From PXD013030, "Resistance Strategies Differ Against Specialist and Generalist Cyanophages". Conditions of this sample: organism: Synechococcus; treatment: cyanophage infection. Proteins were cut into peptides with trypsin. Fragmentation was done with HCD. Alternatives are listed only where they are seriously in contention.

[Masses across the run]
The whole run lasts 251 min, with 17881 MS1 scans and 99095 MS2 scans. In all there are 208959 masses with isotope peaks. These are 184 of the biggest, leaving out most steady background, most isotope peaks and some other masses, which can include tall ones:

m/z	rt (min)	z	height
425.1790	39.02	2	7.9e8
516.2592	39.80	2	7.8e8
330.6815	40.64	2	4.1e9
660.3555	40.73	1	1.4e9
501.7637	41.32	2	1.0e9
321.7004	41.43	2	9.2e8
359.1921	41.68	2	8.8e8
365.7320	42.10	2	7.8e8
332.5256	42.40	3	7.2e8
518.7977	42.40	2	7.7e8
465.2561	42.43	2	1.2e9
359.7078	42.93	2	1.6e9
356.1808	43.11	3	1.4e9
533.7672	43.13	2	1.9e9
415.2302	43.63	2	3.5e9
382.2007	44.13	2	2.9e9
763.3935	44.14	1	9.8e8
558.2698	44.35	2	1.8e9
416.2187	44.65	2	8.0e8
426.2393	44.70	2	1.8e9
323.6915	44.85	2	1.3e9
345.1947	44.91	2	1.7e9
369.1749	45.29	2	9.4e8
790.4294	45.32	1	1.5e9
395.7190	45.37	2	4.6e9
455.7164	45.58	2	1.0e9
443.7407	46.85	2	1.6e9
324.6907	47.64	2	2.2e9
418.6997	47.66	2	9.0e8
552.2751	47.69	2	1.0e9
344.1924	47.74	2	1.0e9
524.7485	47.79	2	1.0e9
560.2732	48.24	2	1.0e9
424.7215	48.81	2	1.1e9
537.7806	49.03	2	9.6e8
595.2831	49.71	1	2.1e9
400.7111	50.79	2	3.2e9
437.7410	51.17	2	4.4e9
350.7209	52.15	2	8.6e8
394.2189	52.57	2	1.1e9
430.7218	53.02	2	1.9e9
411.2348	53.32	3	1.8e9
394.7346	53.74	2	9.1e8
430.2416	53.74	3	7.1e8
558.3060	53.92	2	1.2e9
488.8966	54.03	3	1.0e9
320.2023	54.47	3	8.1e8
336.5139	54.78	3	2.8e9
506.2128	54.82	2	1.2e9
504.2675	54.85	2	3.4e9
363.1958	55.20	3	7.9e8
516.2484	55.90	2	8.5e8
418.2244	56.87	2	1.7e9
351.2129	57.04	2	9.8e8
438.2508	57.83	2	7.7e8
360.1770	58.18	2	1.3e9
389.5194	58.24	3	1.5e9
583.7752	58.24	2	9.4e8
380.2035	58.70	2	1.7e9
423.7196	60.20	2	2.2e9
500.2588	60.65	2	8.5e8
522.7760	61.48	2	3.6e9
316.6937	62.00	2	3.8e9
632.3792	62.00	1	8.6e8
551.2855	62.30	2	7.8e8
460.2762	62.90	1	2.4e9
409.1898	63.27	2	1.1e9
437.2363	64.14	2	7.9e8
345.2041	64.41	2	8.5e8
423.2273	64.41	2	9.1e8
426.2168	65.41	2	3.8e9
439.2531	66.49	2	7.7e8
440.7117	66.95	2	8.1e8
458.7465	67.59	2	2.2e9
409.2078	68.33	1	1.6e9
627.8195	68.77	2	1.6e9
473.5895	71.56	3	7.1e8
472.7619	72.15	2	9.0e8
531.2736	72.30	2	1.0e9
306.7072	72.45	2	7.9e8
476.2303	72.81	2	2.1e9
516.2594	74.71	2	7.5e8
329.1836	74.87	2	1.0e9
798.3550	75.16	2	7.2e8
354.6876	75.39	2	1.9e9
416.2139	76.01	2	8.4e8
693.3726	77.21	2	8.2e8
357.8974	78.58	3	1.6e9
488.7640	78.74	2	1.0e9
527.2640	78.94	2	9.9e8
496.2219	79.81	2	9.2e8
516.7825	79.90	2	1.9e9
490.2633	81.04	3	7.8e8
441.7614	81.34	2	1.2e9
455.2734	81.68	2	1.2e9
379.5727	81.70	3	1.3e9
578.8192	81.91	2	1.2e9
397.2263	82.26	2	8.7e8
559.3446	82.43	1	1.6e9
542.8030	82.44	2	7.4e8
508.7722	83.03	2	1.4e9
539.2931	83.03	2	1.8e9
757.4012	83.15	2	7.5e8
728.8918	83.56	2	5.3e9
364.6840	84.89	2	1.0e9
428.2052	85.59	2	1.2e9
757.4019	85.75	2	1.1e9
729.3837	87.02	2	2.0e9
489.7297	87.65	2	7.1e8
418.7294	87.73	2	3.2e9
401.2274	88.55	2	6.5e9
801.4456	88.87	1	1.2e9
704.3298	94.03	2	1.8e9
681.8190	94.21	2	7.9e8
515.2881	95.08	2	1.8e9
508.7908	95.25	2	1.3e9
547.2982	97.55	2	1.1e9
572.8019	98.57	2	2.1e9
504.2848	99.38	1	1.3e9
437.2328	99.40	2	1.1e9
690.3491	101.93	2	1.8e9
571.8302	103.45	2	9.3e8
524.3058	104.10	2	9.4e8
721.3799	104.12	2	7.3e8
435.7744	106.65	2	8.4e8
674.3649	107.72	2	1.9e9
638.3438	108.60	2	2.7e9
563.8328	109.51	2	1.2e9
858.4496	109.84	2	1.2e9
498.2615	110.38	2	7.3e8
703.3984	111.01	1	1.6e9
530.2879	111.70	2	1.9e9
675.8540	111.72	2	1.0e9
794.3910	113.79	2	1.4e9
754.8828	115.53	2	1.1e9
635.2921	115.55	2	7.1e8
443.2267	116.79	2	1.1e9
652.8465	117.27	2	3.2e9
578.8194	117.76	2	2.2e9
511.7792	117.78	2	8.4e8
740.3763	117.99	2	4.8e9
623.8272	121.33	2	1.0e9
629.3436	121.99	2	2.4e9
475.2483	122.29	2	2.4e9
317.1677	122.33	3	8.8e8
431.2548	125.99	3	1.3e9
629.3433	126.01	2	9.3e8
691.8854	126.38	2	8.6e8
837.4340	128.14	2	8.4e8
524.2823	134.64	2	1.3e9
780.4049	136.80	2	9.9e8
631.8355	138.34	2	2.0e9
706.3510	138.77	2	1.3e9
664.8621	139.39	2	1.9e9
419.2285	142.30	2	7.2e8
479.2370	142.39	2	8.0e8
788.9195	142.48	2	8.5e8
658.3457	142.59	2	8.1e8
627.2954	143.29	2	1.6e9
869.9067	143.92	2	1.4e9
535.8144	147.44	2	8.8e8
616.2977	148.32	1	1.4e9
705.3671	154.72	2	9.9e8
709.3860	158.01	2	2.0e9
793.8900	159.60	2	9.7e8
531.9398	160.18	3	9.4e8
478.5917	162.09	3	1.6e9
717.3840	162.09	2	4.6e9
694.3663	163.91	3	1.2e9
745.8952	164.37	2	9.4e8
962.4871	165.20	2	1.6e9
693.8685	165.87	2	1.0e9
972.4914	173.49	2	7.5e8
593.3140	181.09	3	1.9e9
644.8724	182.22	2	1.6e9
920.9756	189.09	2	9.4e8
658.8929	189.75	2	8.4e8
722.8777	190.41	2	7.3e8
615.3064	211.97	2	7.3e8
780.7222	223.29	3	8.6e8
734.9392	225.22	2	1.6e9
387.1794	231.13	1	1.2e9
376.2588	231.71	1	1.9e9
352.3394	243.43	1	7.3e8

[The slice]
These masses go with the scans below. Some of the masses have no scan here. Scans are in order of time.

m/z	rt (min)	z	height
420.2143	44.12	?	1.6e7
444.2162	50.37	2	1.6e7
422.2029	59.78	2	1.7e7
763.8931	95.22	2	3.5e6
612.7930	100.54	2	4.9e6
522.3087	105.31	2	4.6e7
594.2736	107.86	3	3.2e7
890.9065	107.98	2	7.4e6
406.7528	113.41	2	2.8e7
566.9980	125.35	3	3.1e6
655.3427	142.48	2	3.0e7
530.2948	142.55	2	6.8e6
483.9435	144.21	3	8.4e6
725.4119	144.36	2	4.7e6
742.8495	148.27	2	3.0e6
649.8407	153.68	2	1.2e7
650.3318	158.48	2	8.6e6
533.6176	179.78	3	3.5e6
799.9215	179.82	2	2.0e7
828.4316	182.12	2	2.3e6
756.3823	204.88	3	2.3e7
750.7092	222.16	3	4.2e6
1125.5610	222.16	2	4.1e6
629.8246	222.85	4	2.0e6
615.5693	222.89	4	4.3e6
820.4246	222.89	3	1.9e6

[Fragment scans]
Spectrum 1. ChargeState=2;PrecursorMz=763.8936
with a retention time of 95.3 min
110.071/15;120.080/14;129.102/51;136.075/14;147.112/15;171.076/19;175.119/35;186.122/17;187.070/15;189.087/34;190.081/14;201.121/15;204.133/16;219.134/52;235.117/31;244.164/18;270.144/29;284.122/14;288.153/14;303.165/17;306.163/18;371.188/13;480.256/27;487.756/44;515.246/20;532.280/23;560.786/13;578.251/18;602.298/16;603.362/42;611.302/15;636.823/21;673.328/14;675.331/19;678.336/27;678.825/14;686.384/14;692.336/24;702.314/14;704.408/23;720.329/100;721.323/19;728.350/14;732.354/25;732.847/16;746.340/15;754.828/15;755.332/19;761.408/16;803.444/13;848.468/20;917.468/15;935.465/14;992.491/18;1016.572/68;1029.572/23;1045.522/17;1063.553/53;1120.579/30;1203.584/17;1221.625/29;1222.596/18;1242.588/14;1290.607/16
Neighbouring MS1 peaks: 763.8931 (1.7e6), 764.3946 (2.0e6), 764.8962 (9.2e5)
Labelled peaks: 219.134 (y2) | 306.163 (y3) | 235.117 (b2) | 603.362 (b6) | 704.408 (b7) | 848.468 (b9) | 1063.553 (b12) | 532.280 (b12++) | 1120.579 (b13) | 560.786 (b13++) | 1221.625 (b14) | 201.121 (y2-H2O) | 288.153 (y3-H2O) | 487.756 (b11-H2O++) | 110.071 (imm(H))
Proposed peptides: {"HPVVAVTGSSGAGTSTV": "99%"}

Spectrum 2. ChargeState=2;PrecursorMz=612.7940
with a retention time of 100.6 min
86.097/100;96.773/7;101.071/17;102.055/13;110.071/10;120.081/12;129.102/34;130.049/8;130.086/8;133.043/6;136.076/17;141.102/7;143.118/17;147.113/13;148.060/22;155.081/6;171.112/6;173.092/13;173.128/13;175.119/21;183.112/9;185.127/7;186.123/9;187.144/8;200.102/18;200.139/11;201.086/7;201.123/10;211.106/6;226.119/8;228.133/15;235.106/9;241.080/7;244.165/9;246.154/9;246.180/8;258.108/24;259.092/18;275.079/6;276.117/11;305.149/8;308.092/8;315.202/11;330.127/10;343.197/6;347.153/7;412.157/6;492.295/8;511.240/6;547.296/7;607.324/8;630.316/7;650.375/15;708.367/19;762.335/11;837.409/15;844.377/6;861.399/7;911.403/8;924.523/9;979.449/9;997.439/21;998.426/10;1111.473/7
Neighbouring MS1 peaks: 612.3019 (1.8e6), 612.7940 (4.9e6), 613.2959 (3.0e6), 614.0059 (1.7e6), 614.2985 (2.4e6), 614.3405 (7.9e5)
Labelled peaks: 175.119 (y1) | 246.154 (y2) | 492.295 (y4) | 607.324 (y5) | 708.367 (y6) | 837.409 (y7) | 997.439 (y8) | 1111.473 (y9) | 228.133 (b2) | 211.106 (b2-NH3) | 200.139 (a2) | 86.097 (imm(L/I)) | 102.055 (imm(E)) | 120.081 (imm(F)) | 133.043 (imm(C(cam)))
Proposed peptides: {"INC[+57.0215]ETDFVAR": "90%"}

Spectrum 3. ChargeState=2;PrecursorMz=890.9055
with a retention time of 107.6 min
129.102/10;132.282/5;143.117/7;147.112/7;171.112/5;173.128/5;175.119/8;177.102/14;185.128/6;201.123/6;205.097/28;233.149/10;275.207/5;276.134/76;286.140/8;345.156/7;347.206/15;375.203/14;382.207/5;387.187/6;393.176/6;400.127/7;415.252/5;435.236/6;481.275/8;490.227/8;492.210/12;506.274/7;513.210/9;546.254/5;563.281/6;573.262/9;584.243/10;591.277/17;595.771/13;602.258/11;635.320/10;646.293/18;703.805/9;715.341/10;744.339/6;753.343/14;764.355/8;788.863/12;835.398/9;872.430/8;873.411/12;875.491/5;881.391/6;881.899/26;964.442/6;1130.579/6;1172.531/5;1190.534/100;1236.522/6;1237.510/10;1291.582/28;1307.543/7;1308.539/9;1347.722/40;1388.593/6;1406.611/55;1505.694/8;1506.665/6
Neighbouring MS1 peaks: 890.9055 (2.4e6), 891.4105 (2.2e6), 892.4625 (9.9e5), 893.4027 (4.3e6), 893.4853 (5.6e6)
Labelled peaks: none made
Proposed peptides: unidentified

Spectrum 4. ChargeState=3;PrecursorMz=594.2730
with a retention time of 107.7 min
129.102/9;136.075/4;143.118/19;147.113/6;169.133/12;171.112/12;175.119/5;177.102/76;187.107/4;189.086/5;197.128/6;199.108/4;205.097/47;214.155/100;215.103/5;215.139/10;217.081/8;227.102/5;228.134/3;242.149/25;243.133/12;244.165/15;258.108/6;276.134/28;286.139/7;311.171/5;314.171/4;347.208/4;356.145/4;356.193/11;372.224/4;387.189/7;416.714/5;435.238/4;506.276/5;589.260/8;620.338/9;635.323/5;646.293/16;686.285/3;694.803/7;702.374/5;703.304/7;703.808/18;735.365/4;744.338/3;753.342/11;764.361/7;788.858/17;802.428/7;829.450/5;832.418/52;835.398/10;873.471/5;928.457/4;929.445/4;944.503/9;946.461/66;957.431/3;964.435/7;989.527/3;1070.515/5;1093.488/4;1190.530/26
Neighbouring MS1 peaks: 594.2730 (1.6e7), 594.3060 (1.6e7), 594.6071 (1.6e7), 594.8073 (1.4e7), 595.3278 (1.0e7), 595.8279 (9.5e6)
Labelled peaks: none made
Proposed peptides: no peptide assigned

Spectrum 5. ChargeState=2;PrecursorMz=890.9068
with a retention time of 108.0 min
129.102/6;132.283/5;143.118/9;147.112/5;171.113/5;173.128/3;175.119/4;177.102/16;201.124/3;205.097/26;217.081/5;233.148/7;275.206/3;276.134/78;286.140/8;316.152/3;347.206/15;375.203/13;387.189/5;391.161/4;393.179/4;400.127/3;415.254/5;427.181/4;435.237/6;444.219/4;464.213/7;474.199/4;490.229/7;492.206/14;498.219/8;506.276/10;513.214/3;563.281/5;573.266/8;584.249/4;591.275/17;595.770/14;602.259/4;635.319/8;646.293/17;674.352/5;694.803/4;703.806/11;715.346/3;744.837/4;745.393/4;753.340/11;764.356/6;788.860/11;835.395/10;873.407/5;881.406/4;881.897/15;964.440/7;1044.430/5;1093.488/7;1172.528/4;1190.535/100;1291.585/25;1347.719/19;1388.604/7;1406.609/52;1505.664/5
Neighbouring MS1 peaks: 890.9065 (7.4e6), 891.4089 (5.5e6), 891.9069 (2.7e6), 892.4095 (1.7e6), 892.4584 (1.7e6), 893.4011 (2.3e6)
Labelled peaks: none made
Proposed peptides: unassigned

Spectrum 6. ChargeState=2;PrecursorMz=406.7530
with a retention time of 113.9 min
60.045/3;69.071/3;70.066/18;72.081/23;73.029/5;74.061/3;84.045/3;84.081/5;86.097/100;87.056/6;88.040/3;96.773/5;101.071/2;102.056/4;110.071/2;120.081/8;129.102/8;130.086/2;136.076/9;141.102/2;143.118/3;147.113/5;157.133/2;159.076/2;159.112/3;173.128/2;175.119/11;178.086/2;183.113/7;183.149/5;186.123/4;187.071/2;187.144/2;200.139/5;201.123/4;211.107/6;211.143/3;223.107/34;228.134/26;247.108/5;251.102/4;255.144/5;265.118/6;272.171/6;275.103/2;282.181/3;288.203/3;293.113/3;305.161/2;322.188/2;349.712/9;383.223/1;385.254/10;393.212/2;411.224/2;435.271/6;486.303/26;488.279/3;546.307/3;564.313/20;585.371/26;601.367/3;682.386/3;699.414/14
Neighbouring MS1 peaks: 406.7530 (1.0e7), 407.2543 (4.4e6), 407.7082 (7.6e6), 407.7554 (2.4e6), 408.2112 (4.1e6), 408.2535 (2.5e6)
Labelled peaks: 175.119 (y1) | 272.171 (y2) | 385.254 (y3) | 486.303 (y4) | 585.371 (y5) | 699.414 (y6) | 228.134 (b2) | 255.144 (y2-NH3) | 682.386 (y6-NH3) | 211.107 (b2-NH3) | 411.224 (b4-NH3) | 200.139 (a2) | 173.128 (internal-VT-CO) | 183.113 (internal-VT-H2O) | 183.149 (internal-LP-CO) | 201.123 (internal-VT) | 211.143 (internal-LP) | 70.066 (imm(P)) | 72.081 (imm(V)) | 74.061 (imm(T)) | 86.097 (imm(L/I)) | 87.056 (imm(N))
Proposed peptides: {"INVTLPR": "98%"}

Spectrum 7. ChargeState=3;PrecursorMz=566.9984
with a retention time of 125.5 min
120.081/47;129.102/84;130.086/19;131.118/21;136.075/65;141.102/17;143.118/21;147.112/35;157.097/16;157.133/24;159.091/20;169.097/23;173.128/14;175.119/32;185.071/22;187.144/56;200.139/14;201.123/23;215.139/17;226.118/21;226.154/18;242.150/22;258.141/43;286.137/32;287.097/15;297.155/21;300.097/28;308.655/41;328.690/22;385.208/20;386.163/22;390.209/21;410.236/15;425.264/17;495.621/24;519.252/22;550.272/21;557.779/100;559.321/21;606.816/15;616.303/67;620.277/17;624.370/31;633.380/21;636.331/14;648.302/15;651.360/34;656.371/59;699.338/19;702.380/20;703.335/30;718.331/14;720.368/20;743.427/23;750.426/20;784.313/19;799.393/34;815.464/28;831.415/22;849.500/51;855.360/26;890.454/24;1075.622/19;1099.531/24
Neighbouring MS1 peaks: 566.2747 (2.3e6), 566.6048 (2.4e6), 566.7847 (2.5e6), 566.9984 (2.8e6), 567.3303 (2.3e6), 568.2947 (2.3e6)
Labelled peaks: 147.112 (y1) | 425.264 (y8++) | 495.621 (y14+++) | 215.139 (b2) | 624.370 (b6) | 1075.622 (b10) | 129.102 (y1-H2O) | 130.086 (y1-NH3) | 226.154 (y2-H2O) | 157.097 (y3-H2O++) | 187.144 (a2)
Proposed peptides: {"TLPQALPEPKPPVSPK": "90%"}

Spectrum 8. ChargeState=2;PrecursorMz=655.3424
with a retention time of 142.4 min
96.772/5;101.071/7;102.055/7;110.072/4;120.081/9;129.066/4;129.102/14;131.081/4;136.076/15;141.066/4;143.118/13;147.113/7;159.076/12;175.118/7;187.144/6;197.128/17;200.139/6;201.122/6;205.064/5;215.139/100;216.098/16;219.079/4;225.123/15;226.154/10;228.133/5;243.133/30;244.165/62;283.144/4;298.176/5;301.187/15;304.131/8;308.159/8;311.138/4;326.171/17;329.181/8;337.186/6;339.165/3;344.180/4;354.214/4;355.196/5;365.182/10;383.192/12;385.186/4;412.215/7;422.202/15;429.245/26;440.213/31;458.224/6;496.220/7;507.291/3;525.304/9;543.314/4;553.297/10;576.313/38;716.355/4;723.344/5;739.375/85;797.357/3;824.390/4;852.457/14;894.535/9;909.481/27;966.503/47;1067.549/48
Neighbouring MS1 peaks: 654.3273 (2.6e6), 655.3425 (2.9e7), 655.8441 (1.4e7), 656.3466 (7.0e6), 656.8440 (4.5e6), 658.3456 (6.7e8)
Labelled peaks: 147.113 (y1) | 244.165 (y2) | 429.245 (y4) | 576.313 (y5) | 739.375 (y6) | 852.457 (y7) | 909.481 (y8) | 966.503 (y9) | 1067.549 (y10) | 243.133 (b2) | 344.180 (b3) | 458.224 (b5) | 129.102 (y1-H2O) | 226.154 (y2-H2O) | 354.214 (y3-H2O) | 355.196 (y3-NH3) | 412.215 (y4-NH3) | 225.123 (b2-H2O) | 326.171 (b3-H2O) | 383.192 (b4-H2O) | 440.213 (b5-H2O) | 553.297 (b6-H2O) | 716.355 (b7-H2O) | 102.055 (a1) | 215.139 (a2) | 131.081 (internal-TG-CO) | 141.066 (internal-TG-H2O) | 159.076 (internal-TG) | 216.098 (internal-TGG) | 228.133 (internal-GGI) | 283.144 (internal-YF-CO) | 311.138 (internal-YF) | 329.181 (internal-LTGG) | 496.220 (internal-YFGQ) | 101.071 (imm(Q)) | 120.081 (imm(F)) | 136.076 (imm(Y))
Proposed peptides: {"ELTGGIYFGQPK": "99%"}

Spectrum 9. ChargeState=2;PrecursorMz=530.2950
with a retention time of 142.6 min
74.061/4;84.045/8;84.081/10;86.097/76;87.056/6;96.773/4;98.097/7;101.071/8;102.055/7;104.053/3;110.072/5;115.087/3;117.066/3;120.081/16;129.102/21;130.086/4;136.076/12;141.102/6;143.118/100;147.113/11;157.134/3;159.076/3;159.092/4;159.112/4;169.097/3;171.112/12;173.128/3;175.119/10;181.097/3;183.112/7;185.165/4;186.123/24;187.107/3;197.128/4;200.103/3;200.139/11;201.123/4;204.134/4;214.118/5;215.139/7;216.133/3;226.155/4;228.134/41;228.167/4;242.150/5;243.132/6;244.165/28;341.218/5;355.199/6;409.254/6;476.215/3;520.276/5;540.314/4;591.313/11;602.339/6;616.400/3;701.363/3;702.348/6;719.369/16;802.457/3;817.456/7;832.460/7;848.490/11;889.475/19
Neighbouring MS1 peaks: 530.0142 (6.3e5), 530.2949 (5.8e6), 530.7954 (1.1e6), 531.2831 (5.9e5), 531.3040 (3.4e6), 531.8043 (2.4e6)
Labelled peaks: 147.113 (y1) | 244.165 (y2) | 520.276 (y4) | 591.313 (y5) | 719.369 (y6) | 832.460 (y7) | 889.475 (y8) | 171.112 (b1) | 228.134 (b2) | 341.218 (b3) | 540.314 (b5) | 129.102 (y1-H2O) | 130.086 (y1-NH3) | 226.155 (y2-H2O) | 355.199 (y3-H2O) | 701.363 (y6-H2O) | 702.348 (y6-NH3) | 143.118 (a1) | 200.139 (a2) | 200.103 (internal-QA) | 242.150 (internal-IQ) | 476.215 (internal-QAFE) | 84.045 (imm(E-H2O)) | 84.081 (imm(K-NH3)) | 86.097 (imm(L/I)) | 101.071 (imm(Q)) | 102.055 (imm(E)) | 120.081 (imm(F))
Proposed peptides: {"[+57.0215]-LGIQAFEPK": "85%", "anything else": "15%"}

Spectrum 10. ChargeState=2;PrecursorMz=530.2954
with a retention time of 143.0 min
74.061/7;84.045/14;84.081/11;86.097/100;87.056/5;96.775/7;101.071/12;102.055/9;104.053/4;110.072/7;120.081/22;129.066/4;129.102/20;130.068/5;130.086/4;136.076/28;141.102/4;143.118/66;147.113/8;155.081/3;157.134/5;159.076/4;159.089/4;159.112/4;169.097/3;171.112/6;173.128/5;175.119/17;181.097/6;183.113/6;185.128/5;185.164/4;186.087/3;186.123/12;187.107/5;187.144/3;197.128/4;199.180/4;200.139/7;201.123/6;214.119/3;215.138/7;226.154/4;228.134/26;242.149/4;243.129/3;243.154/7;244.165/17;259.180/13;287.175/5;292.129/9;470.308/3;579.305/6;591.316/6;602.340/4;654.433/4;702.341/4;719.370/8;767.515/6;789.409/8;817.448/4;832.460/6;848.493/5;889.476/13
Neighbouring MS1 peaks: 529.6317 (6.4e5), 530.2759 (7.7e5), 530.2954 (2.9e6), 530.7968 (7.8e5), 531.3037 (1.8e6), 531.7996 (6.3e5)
The same precursor as scan 9 and at about the same time. Shared peaks include that scan's b1, b2, y1, y2, y5, y6, y7 and y8.
Labelled peaks: 147.113 (y1) | 244.165 (y2) | 591.316 (y5) | 719.370 (y6) | 832.460 (y7) | 889.476 (y8) | 171.112 (b1) | 228.134 (b2) | 129.102 (y1-H2O) | 130.086 (y1-NH3) | 226.154 (y2-H2O) | 702.341 (y6-NH3) | 143.118 (a1) | 200.139 (a2) | 242.149 (internal-IQ) | 84.045 (imm(E-H2O)) | 84.081 (imm(K-NH3)) | 86.097 (imm(L/I)) | 101.071 (imm(Q)) | 102.055 (imm(E)) | 120.081 (imm(F))
Proposed peptides: {"[+57.0215]-LGIQAFEPK": "85%", "anything else": "15%"}

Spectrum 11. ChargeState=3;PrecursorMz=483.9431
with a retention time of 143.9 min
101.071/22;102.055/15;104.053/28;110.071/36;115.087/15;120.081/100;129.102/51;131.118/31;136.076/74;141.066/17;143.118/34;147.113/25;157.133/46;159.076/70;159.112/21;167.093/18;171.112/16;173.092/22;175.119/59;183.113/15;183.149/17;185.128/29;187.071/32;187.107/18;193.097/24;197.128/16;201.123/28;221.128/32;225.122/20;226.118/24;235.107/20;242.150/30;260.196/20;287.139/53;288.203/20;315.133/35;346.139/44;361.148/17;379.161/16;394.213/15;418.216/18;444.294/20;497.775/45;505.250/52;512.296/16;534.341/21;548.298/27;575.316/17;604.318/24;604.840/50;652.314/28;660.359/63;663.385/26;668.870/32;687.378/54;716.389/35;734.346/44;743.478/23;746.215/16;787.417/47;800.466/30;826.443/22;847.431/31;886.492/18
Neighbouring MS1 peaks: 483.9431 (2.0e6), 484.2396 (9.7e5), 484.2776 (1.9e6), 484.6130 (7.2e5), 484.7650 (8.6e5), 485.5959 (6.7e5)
Labelled peaks: 175.119 (y1) | 444.294 (y4) | 687.378 (y7) | 800.466 (y8) | 497.775 (y9++) | 548.298 (y10++) | 604.840 (y11++) | 668.870 (y12++) | 242.150 (b2) | 660.359 (y12-NH3++) | 225.122 (b2-NH3) | 101.071 (imm(Q)) | 110.071 (imm(H))
Proposed peptides: {"IQLTH[+57.0215]LGADVIGR": "90%"}

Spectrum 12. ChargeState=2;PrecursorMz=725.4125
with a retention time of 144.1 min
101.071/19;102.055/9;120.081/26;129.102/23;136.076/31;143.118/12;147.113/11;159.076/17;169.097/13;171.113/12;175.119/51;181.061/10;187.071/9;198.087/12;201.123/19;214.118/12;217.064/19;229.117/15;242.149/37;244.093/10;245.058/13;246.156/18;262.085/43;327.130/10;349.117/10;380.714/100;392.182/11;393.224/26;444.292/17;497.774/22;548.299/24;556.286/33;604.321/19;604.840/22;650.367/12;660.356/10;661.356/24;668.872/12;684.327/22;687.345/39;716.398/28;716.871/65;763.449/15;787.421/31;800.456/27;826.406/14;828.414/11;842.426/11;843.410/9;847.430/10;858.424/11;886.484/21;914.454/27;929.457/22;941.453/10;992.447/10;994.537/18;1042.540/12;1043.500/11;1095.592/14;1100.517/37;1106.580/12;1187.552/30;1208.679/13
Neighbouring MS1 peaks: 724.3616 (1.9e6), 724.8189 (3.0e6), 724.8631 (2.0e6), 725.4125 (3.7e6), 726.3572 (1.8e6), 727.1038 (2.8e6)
The same neutral mass as scan 11, in a different charge state and at about the same time. Recurring here: that scan's b2, y1, y4, y8, y9++, y10++, y11++ and y12++.
Labelled peaks: 175.119 (y1) | 444.292 (y4) | 800.456 (y8) | 994.537 (y9) | 497.774 (y9++) | 1095.592 (y10) | 548.299 (y10++) | 1208.679 (y11) | 604.840 (y11++) | 668.872 (y12++) | 242.149 (b2) | 650.367 (b5) | 763.449 (b6) | 660.356 (y12-NH3++) | 716.398 (precursor-H2O++) | 244.093 (internal-GAD) | 101.071 (imm(Q))
Proposed peptides: {"IQLTH[+57.0215]LGADVIGR": "90%"}

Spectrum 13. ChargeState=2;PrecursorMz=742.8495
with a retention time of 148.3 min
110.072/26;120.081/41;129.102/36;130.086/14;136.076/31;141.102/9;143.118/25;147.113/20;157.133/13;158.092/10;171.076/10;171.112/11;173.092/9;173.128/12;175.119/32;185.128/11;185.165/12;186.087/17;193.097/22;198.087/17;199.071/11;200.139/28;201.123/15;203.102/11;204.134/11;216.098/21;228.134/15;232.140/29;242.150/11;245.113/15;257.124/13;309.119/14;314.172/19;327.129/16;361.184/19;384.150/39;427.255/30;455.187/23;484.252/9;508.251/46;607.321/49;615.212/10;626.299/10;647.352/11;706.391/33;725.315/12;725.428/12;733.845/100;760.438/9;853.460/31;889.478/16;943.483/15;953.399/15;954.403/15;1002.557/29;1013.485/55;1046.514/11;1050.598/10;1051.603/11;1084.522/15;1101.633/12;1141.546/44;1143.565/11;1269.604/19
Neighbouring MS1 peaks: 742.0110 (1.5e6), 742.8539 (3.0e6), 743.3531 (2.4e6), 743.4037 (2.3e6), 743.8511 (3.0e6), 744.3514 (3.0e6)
Labelled peaks: 175.119 (y1) | 232.140 (y2) | 361.184 (y3) | 508.251 (y4) | 607.321 (y5) | 706.391 (y6) | 853.460 (y7) | 1013.485 (y8) | 1084.522 (y9) | 1141.546 (y10) | 1269.604 (y11) | 216.098 (b2) | 158.092 (y1-NH3) | 626.299 (y11-H2O++) | 198.087 (b2-H2O) | 199.071 (b2-NH3) | 327.129 (b3-NH3) | 384.150 (b4-NH3) | 455.187 (b5-NH3) | 733.845 (precursor-H2O++) | 186.087 (internal-QG) | 257.124 (internal-QGA) | 120.081 (imm(F))
Proposed peptides: {"QSQGAC[+57.0215]FVVFEGR": "99%"}

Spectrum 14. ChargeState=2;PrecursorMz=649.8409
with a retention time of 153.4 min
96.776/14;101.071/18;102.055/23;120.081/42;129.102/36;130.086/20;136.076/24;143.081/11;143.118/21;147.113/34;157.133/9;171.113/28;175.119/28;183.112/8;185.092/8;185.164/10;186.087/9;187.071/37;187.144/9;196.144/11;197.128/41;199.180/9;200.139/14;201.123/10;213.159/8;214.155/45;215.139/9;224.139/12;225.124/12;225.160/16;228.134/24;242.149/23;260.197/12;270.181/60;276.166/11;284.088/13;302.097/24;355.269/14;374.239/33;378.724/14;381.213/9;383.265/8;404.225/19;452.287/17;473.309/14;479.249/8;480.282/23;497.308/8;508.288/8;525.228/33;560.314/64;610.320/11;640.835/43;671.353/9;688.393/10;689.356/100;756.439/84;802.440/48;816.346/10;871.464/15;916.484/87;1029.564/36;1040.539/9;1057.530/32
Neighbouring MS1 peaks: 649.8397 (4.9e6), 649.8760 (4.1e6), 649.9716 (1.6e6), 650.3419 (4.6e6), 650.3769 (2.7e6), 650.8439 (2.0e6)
Labelled peaks: 147.113 (y1) | 260.197 (y2) | 374.239 (y3) | 473.309 (y4) | 756.439 (y6) | 378.724 (y6++) | 871.464 (y7) | 1057.530 (y9) | 242.149 (b2) | 129.102 (y1-H2O) | 130.086 (y1-NH3) | 224.139 (b2-H2O) | 225.124 (b2-NH3) | 525.228 (b5-H2O) | 101.071 (a1) | 214.155 (a2) | 640.835 (precursor-H2O++) | 284.088 (internal-GED-H2O) | 302.097 (internal-GED) | 102.055 (imm(E))
Proposed peptides: {"QLGEDPWVNIK": "99%"}

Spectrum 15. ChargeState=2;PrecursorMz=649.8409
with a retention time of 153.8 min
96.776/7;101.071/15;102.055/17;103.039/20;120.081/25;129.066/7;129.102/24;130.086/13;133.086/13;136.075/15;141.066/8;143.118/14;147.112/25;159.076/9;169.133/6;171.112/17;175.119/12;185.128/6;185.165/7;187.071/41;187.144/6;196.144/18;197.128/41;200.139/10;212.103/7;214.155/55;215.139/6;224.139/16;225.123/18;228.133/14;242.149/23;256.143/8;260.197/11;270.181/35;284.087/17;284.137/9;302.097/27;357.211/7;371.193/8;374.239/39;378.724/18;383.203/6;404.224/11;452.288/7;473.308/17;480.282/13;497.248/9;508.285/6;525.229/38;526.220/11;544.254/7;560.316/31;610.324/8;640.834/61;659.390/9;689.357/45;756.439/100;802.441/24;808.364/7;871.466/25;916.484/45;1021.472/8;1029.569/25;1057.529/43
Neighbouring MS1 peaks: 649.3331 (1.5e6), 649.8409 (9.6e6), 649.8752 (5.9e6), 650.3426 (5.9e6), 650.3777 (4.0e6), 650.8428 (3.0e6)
The same precursor as scan 14 and at about the same time. Recurring here: scan 14's y1, y2, y3, y4, y6, y6++, y7 and y9.
Labelled peaks: 147.112 (y1) | 260.197 (y2) | 374.239 (y3) | 473.308 (y4) | 659.390 (y5) | 756.439 (y6) | 378.724 (y6++) | 871.466 (y7) | 1057.529 (y9) | 242.149 (b2) | 129.102 (y1-H2O) | 130.086 (y1-NH3) | 357.211 (y3-NH3) | 224.139 (b2-H2O) | 225.123 (b2-NH3) | 525.229 (b5-H2O) | 808.364 (b7-H2O) | 1021.472 (b9-H2O) | 101.071 (a1) | 214.155 (a2) | 640.834 (precursor-H2O++) | 143.118 (internal-LG-CO) | 159.076 (internal-GE-CO) | 171.112 (internal-LG) | 187.071 (internal-GE) | 200.139 (internal-NI-CO) | 228.133 (internal-NI) | 256.143 (internal-PW-CO) | 284.087 (internal-GED-H2O) | 284.137 (internal-PW) | 302.097 (internal-GED) | 497.248 (internal-PWVN) | 102.055 (imm(E))
Proposed peptides: {"QLGEDPWVNIK": "99%"}

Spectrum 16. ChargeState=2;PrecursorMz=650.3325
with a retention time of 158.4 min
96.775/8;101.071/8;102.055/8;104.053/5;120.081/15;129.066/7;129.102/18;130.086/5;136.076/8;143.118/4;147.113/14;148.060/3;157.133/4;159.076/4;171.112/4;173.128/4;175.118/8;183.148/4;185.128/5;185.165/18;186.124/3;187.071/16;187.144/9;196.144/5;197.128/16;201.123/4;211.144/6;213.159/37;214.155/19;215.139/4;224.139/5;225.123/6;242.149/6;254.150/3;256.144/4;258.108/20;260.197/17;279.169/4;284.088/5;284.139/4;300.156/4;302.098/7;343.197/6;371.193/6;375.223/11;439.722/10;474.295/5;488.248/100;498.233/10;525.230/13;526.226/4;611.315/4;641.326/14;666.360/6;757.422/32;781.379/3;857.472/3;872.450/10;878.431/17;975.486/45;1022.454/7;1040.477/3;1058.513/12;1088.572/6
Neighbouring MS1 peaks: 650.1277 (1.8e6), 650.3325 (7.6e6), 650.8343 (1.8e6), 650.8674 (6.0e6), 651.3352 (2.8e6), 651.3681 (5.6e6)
Compared with scan 14, this peptide measures about 0.98 Da heavier. The peaks in common include scan 14's b2, y1 and y2. Shifted by that mass: that scan's y3 to 375.223, y4 to 474.295, y6 to 757.422, y7 to 872.450, y9 to 1058.513.
Labelled peaks: 147.113 (y1) | 260.197 (y2) | 375.223 (y3) | 474.295 (y4) | 757.422 (y6) | 872.450 (y7) | 1058.513 (y9) | 242.149 (b2) | 1040.477 (b9) | 129.102 (y1-H2O) | 130.086 (y1-NH3) | 224.139 (b2-H2O) | 225.123 (b2-NH3) | 525.230 (b5-H2O) | 1022.454 (b9-H2O) | 101.071 (a1) | 214.155 (a2) | 641.326 (precursor-H2O++) | 284.088 (internal-GED-H2O) | 300.156 (internal-LGE) | 302.098 (internal-GED) | 498.233 (internal-DPWV) | 611.315 (internal-PWVN[+0.9840]I) | 102.055 (imm(E))
Proposed peptides: {"QLGEDPWVN[+0.9840]IK": "99%"}

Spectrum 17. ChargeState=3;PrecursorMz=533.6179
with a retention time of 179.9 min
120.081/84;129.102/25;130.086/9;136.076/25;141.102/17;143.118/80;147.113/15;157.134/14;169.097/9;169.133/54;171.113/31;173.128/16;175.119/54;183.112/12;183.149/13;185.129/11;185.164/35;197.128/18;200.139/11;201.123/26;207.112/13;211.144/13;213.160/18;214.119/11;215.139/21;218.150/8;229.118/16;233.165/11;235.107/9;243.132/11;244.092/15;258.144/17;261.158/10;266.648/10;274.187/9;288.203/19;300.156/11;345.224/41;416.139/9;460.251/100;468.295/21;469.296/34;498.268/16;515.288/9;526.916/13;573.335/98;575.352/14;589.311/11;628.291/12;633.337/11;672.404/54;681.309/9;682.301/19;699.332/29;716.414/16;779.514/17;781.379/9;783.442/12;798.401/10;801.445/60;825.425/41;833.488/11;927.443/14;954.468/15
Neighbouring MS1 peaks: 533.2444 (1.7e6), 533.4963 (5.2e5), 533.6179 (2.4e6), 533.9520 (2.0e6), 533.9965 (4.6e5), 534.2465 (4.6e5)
Labelled peaks: 175.119 (y1) | 274.187 (y2) | 345.224 (y3) | 460.251 (y4) | 573.335 (y5) | 672.404 (y6) | 801.445 (y7) | 213.160 (b2) | 628.291 (b6) | 699.332 (b7) | 798.401 (b8) | 927.443 (b9) | 783.442 (y7-H2O) | 682.301 (b7-NH3) | 781.379 (b8-NH3) | 185.164 (a2) | 244.092 (internal-GDA) | 300.156 (internal-AVE) | 416.139 (internal-NEGD)
Proposed peptides: {"LVNEGDAVEVLDAVR": "99%"}

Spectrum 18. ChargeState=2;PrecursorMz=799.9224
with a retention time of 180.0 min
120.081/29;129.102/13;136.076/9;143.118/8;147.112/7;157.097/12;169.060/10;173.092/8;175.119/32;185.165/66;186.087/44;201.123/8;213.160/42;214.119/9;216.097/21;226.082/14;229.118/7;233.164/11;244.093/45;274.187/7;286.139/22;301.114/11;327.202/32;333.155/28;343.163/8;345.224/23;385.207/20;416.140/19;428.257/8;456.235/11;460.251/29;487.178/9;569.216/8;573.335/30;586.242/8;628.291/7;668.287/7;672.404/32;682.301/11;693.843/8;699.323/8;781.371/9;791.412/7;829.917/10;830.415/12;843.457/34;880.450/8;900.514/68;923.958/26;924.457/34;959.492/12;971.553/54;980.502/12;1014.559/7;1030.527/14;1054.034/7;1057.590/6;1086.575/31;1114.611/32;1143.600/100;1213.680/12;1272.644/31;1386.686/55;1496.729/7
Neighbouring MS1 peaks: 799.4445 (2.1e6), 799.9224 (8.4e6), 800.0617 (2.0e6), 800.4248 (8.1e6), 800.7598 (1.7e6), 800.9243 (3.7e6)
The same neutral mass as scan 17, at another charge and at about the same time. Recurring here: that scan's b2, b6, y1, y2, y3, y4, y5 and y6.
Labelled peaks: 175.119 (y1) | 274.187 (y2) | 345.224 (y3) | 460.251 (y4) | 573.335 (y5) | 672.404 (y6) | 900.514 (y8) | 971.553 (y9) | 1086.575 (y10) | 1143.600 (y11) | 1272.644 (y12) | 1386.686 (y13) | 693.843 (y13++) | 213.160 (b2) | 327.202 (b3) | 628.291 (b6) | 682.301 (b7-NH3) | 781.371 (b8-NH3) | 185.165 (a2) | 791.412 (precursor-NH3++) | 201.123 (internal-VE-CO) | 214.119 (internal-VN) | 216.097 (internal-NE-CO) | 226.082 (internal-NE-H2O) | 229.118 (internal-VE) | 244.093 (internal-NE) | 286.139 (internal-DAV) | 301.114 (internal-NEG) | 343.163 (internal-VNE) | 416.140 (internal-NEGD)
Proposed peptides: {"LVNEGDAVEVLDAVR": "99%"}

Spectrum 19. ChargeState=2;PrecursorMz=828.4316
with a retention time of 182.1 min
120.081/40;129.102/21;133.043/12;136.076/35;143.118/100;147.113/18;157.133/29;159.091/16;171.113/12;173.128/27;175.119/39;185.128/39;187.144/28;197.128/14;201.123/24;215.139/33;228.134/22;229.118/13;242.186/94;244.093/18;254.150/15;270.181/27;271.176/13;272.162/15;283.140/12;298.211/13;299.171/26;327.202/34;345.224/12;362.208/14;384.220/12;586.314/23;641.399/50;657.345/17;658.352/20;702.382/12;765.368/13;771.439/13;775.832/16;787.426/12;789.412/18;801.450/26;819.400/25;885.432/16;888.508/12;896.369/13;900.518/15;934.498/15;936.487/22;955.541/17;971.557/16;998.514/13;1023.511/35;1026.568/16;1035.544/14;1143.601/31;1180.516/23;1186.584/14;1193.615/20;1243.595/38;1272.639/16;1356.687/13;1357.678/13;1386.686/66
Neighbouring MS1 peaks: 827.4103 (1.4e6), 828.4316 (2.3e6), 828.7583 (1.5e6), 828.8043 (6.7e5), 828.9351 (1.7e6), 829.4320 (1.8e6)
Relative to scan 17, this peptide measures about 57.02 Da heavier. Shared peaks include that scan's y1, y3 and y7. Moved by the same mass: scan 17's b2 to 270.181.
Labelled peaks: 175.119 (y1) | 345.224 (y3) | 801.450 (y7) | 900.518 (y8) | 971.557 (y9) | 1143.601 (y11) | 1272.639 (y12) | 1386.686 (y13) | 171.113 (b1) | 270.181 (b2) | 384.220 (b3) | 143.118 (a1) | 242.186 (a2) | 244.093 (internal-GDA)
Proposed peptides: {"[+57.0215]-LVNEGDAVEVLDAVR": "85%", "anything else": "15%"}

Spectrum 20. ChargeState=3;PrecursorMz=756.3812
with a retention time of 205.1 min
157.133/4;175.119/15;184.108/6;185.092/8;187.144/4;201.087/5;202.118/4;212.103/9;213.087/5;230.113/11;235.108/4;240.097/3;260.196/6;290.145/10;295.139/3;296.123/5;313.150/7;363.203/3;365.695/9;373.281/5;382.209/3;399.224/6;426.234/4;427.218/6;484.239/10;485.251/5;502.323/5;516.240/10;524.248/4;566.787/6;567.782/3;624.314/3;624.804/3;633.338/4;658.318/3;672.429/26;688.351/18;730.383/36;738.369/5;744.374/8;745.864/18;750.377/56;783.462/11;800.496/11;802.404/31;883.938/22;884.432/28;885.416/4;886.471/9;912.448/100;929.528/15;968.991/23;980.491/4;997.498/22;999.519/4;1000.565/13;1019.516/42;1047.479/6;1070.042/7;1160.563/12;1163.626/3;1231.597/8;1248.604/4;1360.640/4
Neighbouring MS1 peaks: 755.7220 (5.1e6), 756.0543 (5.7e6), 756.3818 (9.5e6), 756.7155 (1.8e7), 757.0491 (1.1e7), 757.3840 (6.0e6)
Labelled peaks: 175.119 (y1) | 290.145 (y2) | 516.240 (y4) | 567.782 (y9++) | 688.351 (y11++) | 745.864 (y12++) | 802.404 (y13++) | 883.938 (y14++) | 912.448 (y15++) | 968.991 (y16++) | 1019.516 (y17++) | 1070.042 (y18++) | 230.113 (b2) | 212.103 (b2-H2O) | 213.087 (b2-NH3) | 313.150 (b3-H2O) | 426.234 (b4-H2O) | 427.218 (b4-NH3) | 484.239 (b5-NH3) | 980.491 (b17-H2O++) | 202.118 (a2) | 750.377 (precursor-H2O+++) | 235.108 (internal-SF) | 884.432 (y14++ 13C)
Proposed peptides: {"QTTLGYIDQLRESFVPEDR": "99%"}

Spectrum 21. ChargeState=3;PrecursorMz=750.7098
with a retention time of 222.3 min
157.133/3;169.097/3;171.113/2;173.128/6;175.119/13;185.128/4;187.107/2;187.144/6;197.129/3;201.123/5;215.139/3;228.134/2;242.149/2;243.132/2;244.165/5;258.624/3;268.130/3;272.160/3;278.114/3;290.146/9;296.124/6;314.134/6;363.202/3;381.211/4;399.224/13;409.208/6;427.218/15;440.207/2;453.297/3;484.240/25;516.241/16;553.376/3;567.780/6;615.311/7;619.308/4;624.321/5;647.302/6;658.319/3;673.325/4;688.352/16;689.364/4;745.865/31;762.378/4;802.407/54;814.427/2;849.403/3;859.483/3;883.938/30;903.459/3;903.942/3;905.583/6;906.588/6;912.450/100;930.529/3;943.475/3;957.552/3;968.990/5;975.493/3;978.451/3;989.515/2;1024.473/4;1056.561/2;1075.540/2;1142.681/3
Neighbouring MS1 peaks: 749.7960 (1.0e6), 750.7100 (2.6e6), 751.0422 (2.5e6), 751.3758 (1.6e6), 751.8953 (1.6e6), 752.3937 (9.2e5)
Relative to scan 20, the neutral mass is about 17.01 Da lighter. Recurring here: scan 20's y4, y9++, y11++, y12++, y13++, y14++, y15++ and y16++.
Labelled peaks: 175.119 (y1) | 290.146 (y2) | 516.241 (y4) | 258.624 (y4++) | 615.311 (y5) | 762.378 (y6) | 849.403 (y7) | 978.451 (y8) | 567.780 (y9++) | 624.321 (y10++) | 688.352 (y11++) | 745.865 (y12++) | 802.407 (y13++) | 883.938 (y14++) | 912.450 (y15++) | 968.990 (y16++) | 314.134 (b3) | 427.218 (b4) | 484.240 (b5) | 647.302 (b6) | 903.942 (y15-NH3++) | 296.124 (b3-H2O) | 409.208 (b4-H2O) | 399.224 (a4) | 619.308 (a6) | 171.113 (internal-LG) | 187.144 (internal-TL-CO) | 197.129 (internal-VP) | 215.139 (internal-TL) | 242.149 (internal-QL) | 272.160 (internal-TLG)
Proposed peptides: {"[-17.0265]-QTTLGYIDQLRESFVPEDR": "90%"}

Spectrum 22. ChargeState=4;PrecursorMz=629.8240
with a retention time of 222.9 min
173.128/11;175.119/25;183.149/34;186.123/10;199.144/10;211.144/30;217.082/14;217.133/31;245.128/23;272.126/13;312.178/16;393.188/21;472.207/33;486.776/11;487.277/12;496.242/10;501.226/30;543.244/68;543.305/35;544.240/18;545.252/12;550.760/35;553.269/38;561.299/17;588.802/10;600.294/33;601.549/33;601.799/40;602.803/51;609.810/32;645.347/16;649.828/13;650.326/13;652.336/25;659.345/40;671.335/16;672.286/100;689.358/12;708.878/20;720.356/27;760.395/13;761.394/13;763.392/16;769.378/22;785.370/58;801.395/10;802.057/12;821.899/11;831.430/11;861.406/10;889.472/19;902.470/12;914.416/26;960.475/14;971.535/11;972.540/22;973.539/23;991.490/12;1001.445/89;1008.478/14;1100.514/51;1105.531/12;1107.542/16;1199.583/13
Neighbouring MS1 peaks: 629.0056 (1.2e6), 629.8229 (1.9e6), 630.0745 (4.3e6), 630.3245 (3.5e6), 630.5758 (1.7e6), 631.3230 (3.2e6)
Labelled peaks: 175.119 (y1) | 312.178 (y2) | 472.207 (y3) | 543.244 (y4) | 272.126 (y4++) | 672.286 (y5) | 785.370 (y6) | 393.188 (y6++) | 914.416 (y7) | 1001.445 (y8) | 501.226 (y8++) | 1100.514 (y9) | 550.760 (y9++) | 1199.583 (y10) | 600.294 (y10++) | 649.828 (y11++) | 763.392 (y13++) | 671.335 (y17+++) | 720.356 (y18+++) | 769.378 (y19+++) | 601.549 (y20++++) | 211.144 (b2) | 991.490 (b8) | 496.242 (b8++) | 609.810 (b10++) | 659.345 (b11++) | 708.878 (b12++) | 183.149 (a2) | 199.144 (internal-VV) | 217.082 (internal-SE) | 217.133 (internal-PF-CO) | 245.128 (internal-PF) | 601.799 (y20++++ 13C) | 650.326 (y11++ 13C)
Proposed peptides: {"LPFFGEK[+57.0215]DLNVVVSELEAC[+57.0215]HR": "20%", "LPFFGE[+57.0215]KDLNVVVSELEAC[+57.0215]HR": "10%", "LPFFGEKD[+57.0215]LNVVVSELEAC[+57.0215]HR": "5%", "anything else": "65%"}
The peaks do not settle the modification site.

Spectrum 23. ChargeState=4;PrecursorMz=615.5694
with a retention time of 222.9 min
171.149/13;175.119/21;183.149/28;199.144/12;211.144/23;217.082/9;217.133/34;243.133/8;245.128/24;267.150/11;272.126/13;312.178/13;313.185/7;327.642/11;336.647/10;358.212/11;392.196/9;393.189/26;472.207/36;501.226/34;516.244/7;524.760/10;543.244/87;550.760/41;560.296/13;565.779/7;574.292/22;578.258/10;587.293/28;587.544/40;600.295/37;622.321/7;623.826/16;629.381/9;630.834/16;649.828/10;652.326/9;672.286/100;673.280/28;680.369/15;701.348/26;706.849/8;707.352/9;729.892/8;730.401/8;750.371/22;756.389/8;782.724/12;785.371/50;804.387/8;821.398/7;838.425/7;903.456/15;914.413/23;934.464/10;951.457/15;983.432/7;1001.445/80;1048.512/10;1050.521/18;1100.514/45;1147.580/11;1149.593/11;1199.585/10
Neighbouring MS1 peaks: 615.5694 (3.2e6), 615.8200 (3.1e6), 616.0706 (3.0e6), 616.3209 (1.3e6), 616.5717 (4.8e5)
Labelled peaks: 175.119 (y1) | 312.178 (y2) | 472.207 (y3) | 543.244 (y4) | 272.126 (y4++) | 672.286 (y5) | 336.647 (y5++) | 785.371 (y6) | 393.189 (y6++) | 914.413 (y7) | 1001.445 (y8) | 501.226 (y8++) | 1100.514 (y9) | 550.760 (y9++) | 1199.585 (y10) | 600.295 (y10++) | 649.828 (y11++) | 706.849 (y12++) | 652.326 (y17+++) | 701.348 (y18+++) | 750.371 (y19+++) | 782.724 (y20+++) | 587.293 (y20++++) | 211.144 (b2) | 358.212 (b3) | 934.464 (b8) | 630.834 (b11++) | 680.369 (b12++) | 327.642 (y5-H2O++) | 983.432 (y8-H2O) | 622.321 (b11-NH3++) | 183.149 (a2) | 171.149 (internal-VV-CO) | 199.144 (internal-VV) | 217.082 (internal-SE) | 217.133 (internal-PF-CO) | 243.133 (internal-EL) | 245.128 (internal-PF) | 313.185 (internal-NVV) | 392.196 (internal-PFF) | 578.258 (internal-PFFGE) | 587.544 (y20++++ 13C) | 707.352 (y12++ 13C)
Proposed peptides: {"LPFFGEKDLNVVVSELEAC[+57.0215]HR": "90%"}

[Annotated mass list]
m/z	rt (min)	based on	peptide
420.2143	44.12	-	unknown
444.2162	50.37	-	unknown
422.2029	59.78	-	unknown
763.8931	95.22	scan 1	HPVVAVTGSSGAGTSTV
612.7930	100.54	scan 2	INC[+57.0215]ETDFVAR
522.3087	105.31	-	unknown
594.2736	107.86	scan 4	unknown
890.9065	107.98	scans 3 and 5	unknown
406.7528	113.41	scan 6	INVTLPR
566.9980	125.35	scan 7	TLPQALPEPKPPVSPK
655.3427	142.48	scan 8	ELTGGIYFGQPK
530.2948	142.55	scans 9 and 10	[+57.0215]-LGIQAFEPK
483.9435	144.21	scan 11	IQLTH[+57.0215]LGADVIGR
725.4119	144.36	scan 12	IQLTH[+57.0215]LGADVIGR
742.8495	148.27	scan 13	QSQGAC[+57.0215]FVVFEGR
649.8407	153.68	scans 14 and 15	QLGEDPWVNIK
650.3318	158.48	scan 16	QLGEDPWVN[+0.9840]IK
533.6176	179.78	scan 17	LVNEGDAVEVLDAVR
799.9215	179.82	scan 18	LVNEGDAVEVLDAVR
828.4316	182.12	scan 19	[+57.0215]-LVNEGDAVEVLDAVR
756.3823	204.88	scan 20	QTTLGYIDQLRESFVPEDR
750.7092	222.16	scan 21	[-17.0265]-QTTLGYIDQLRESFVPEDR
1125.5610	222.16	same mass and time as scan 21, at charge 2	[-17.0265]-QTTLGYIDQLRESFVPEDR
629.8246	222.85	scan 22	LPFFGEK[+57.0215]DLNVVVSELEAC[+57.0215]HR (only a guess)
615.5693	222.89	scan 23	LPFFGEKDLNVVVSELEAC[+57.0215]HR
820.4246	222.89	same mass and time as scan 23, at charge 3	LPFFGEKDLNVVVSELEAC[+57.0215]HR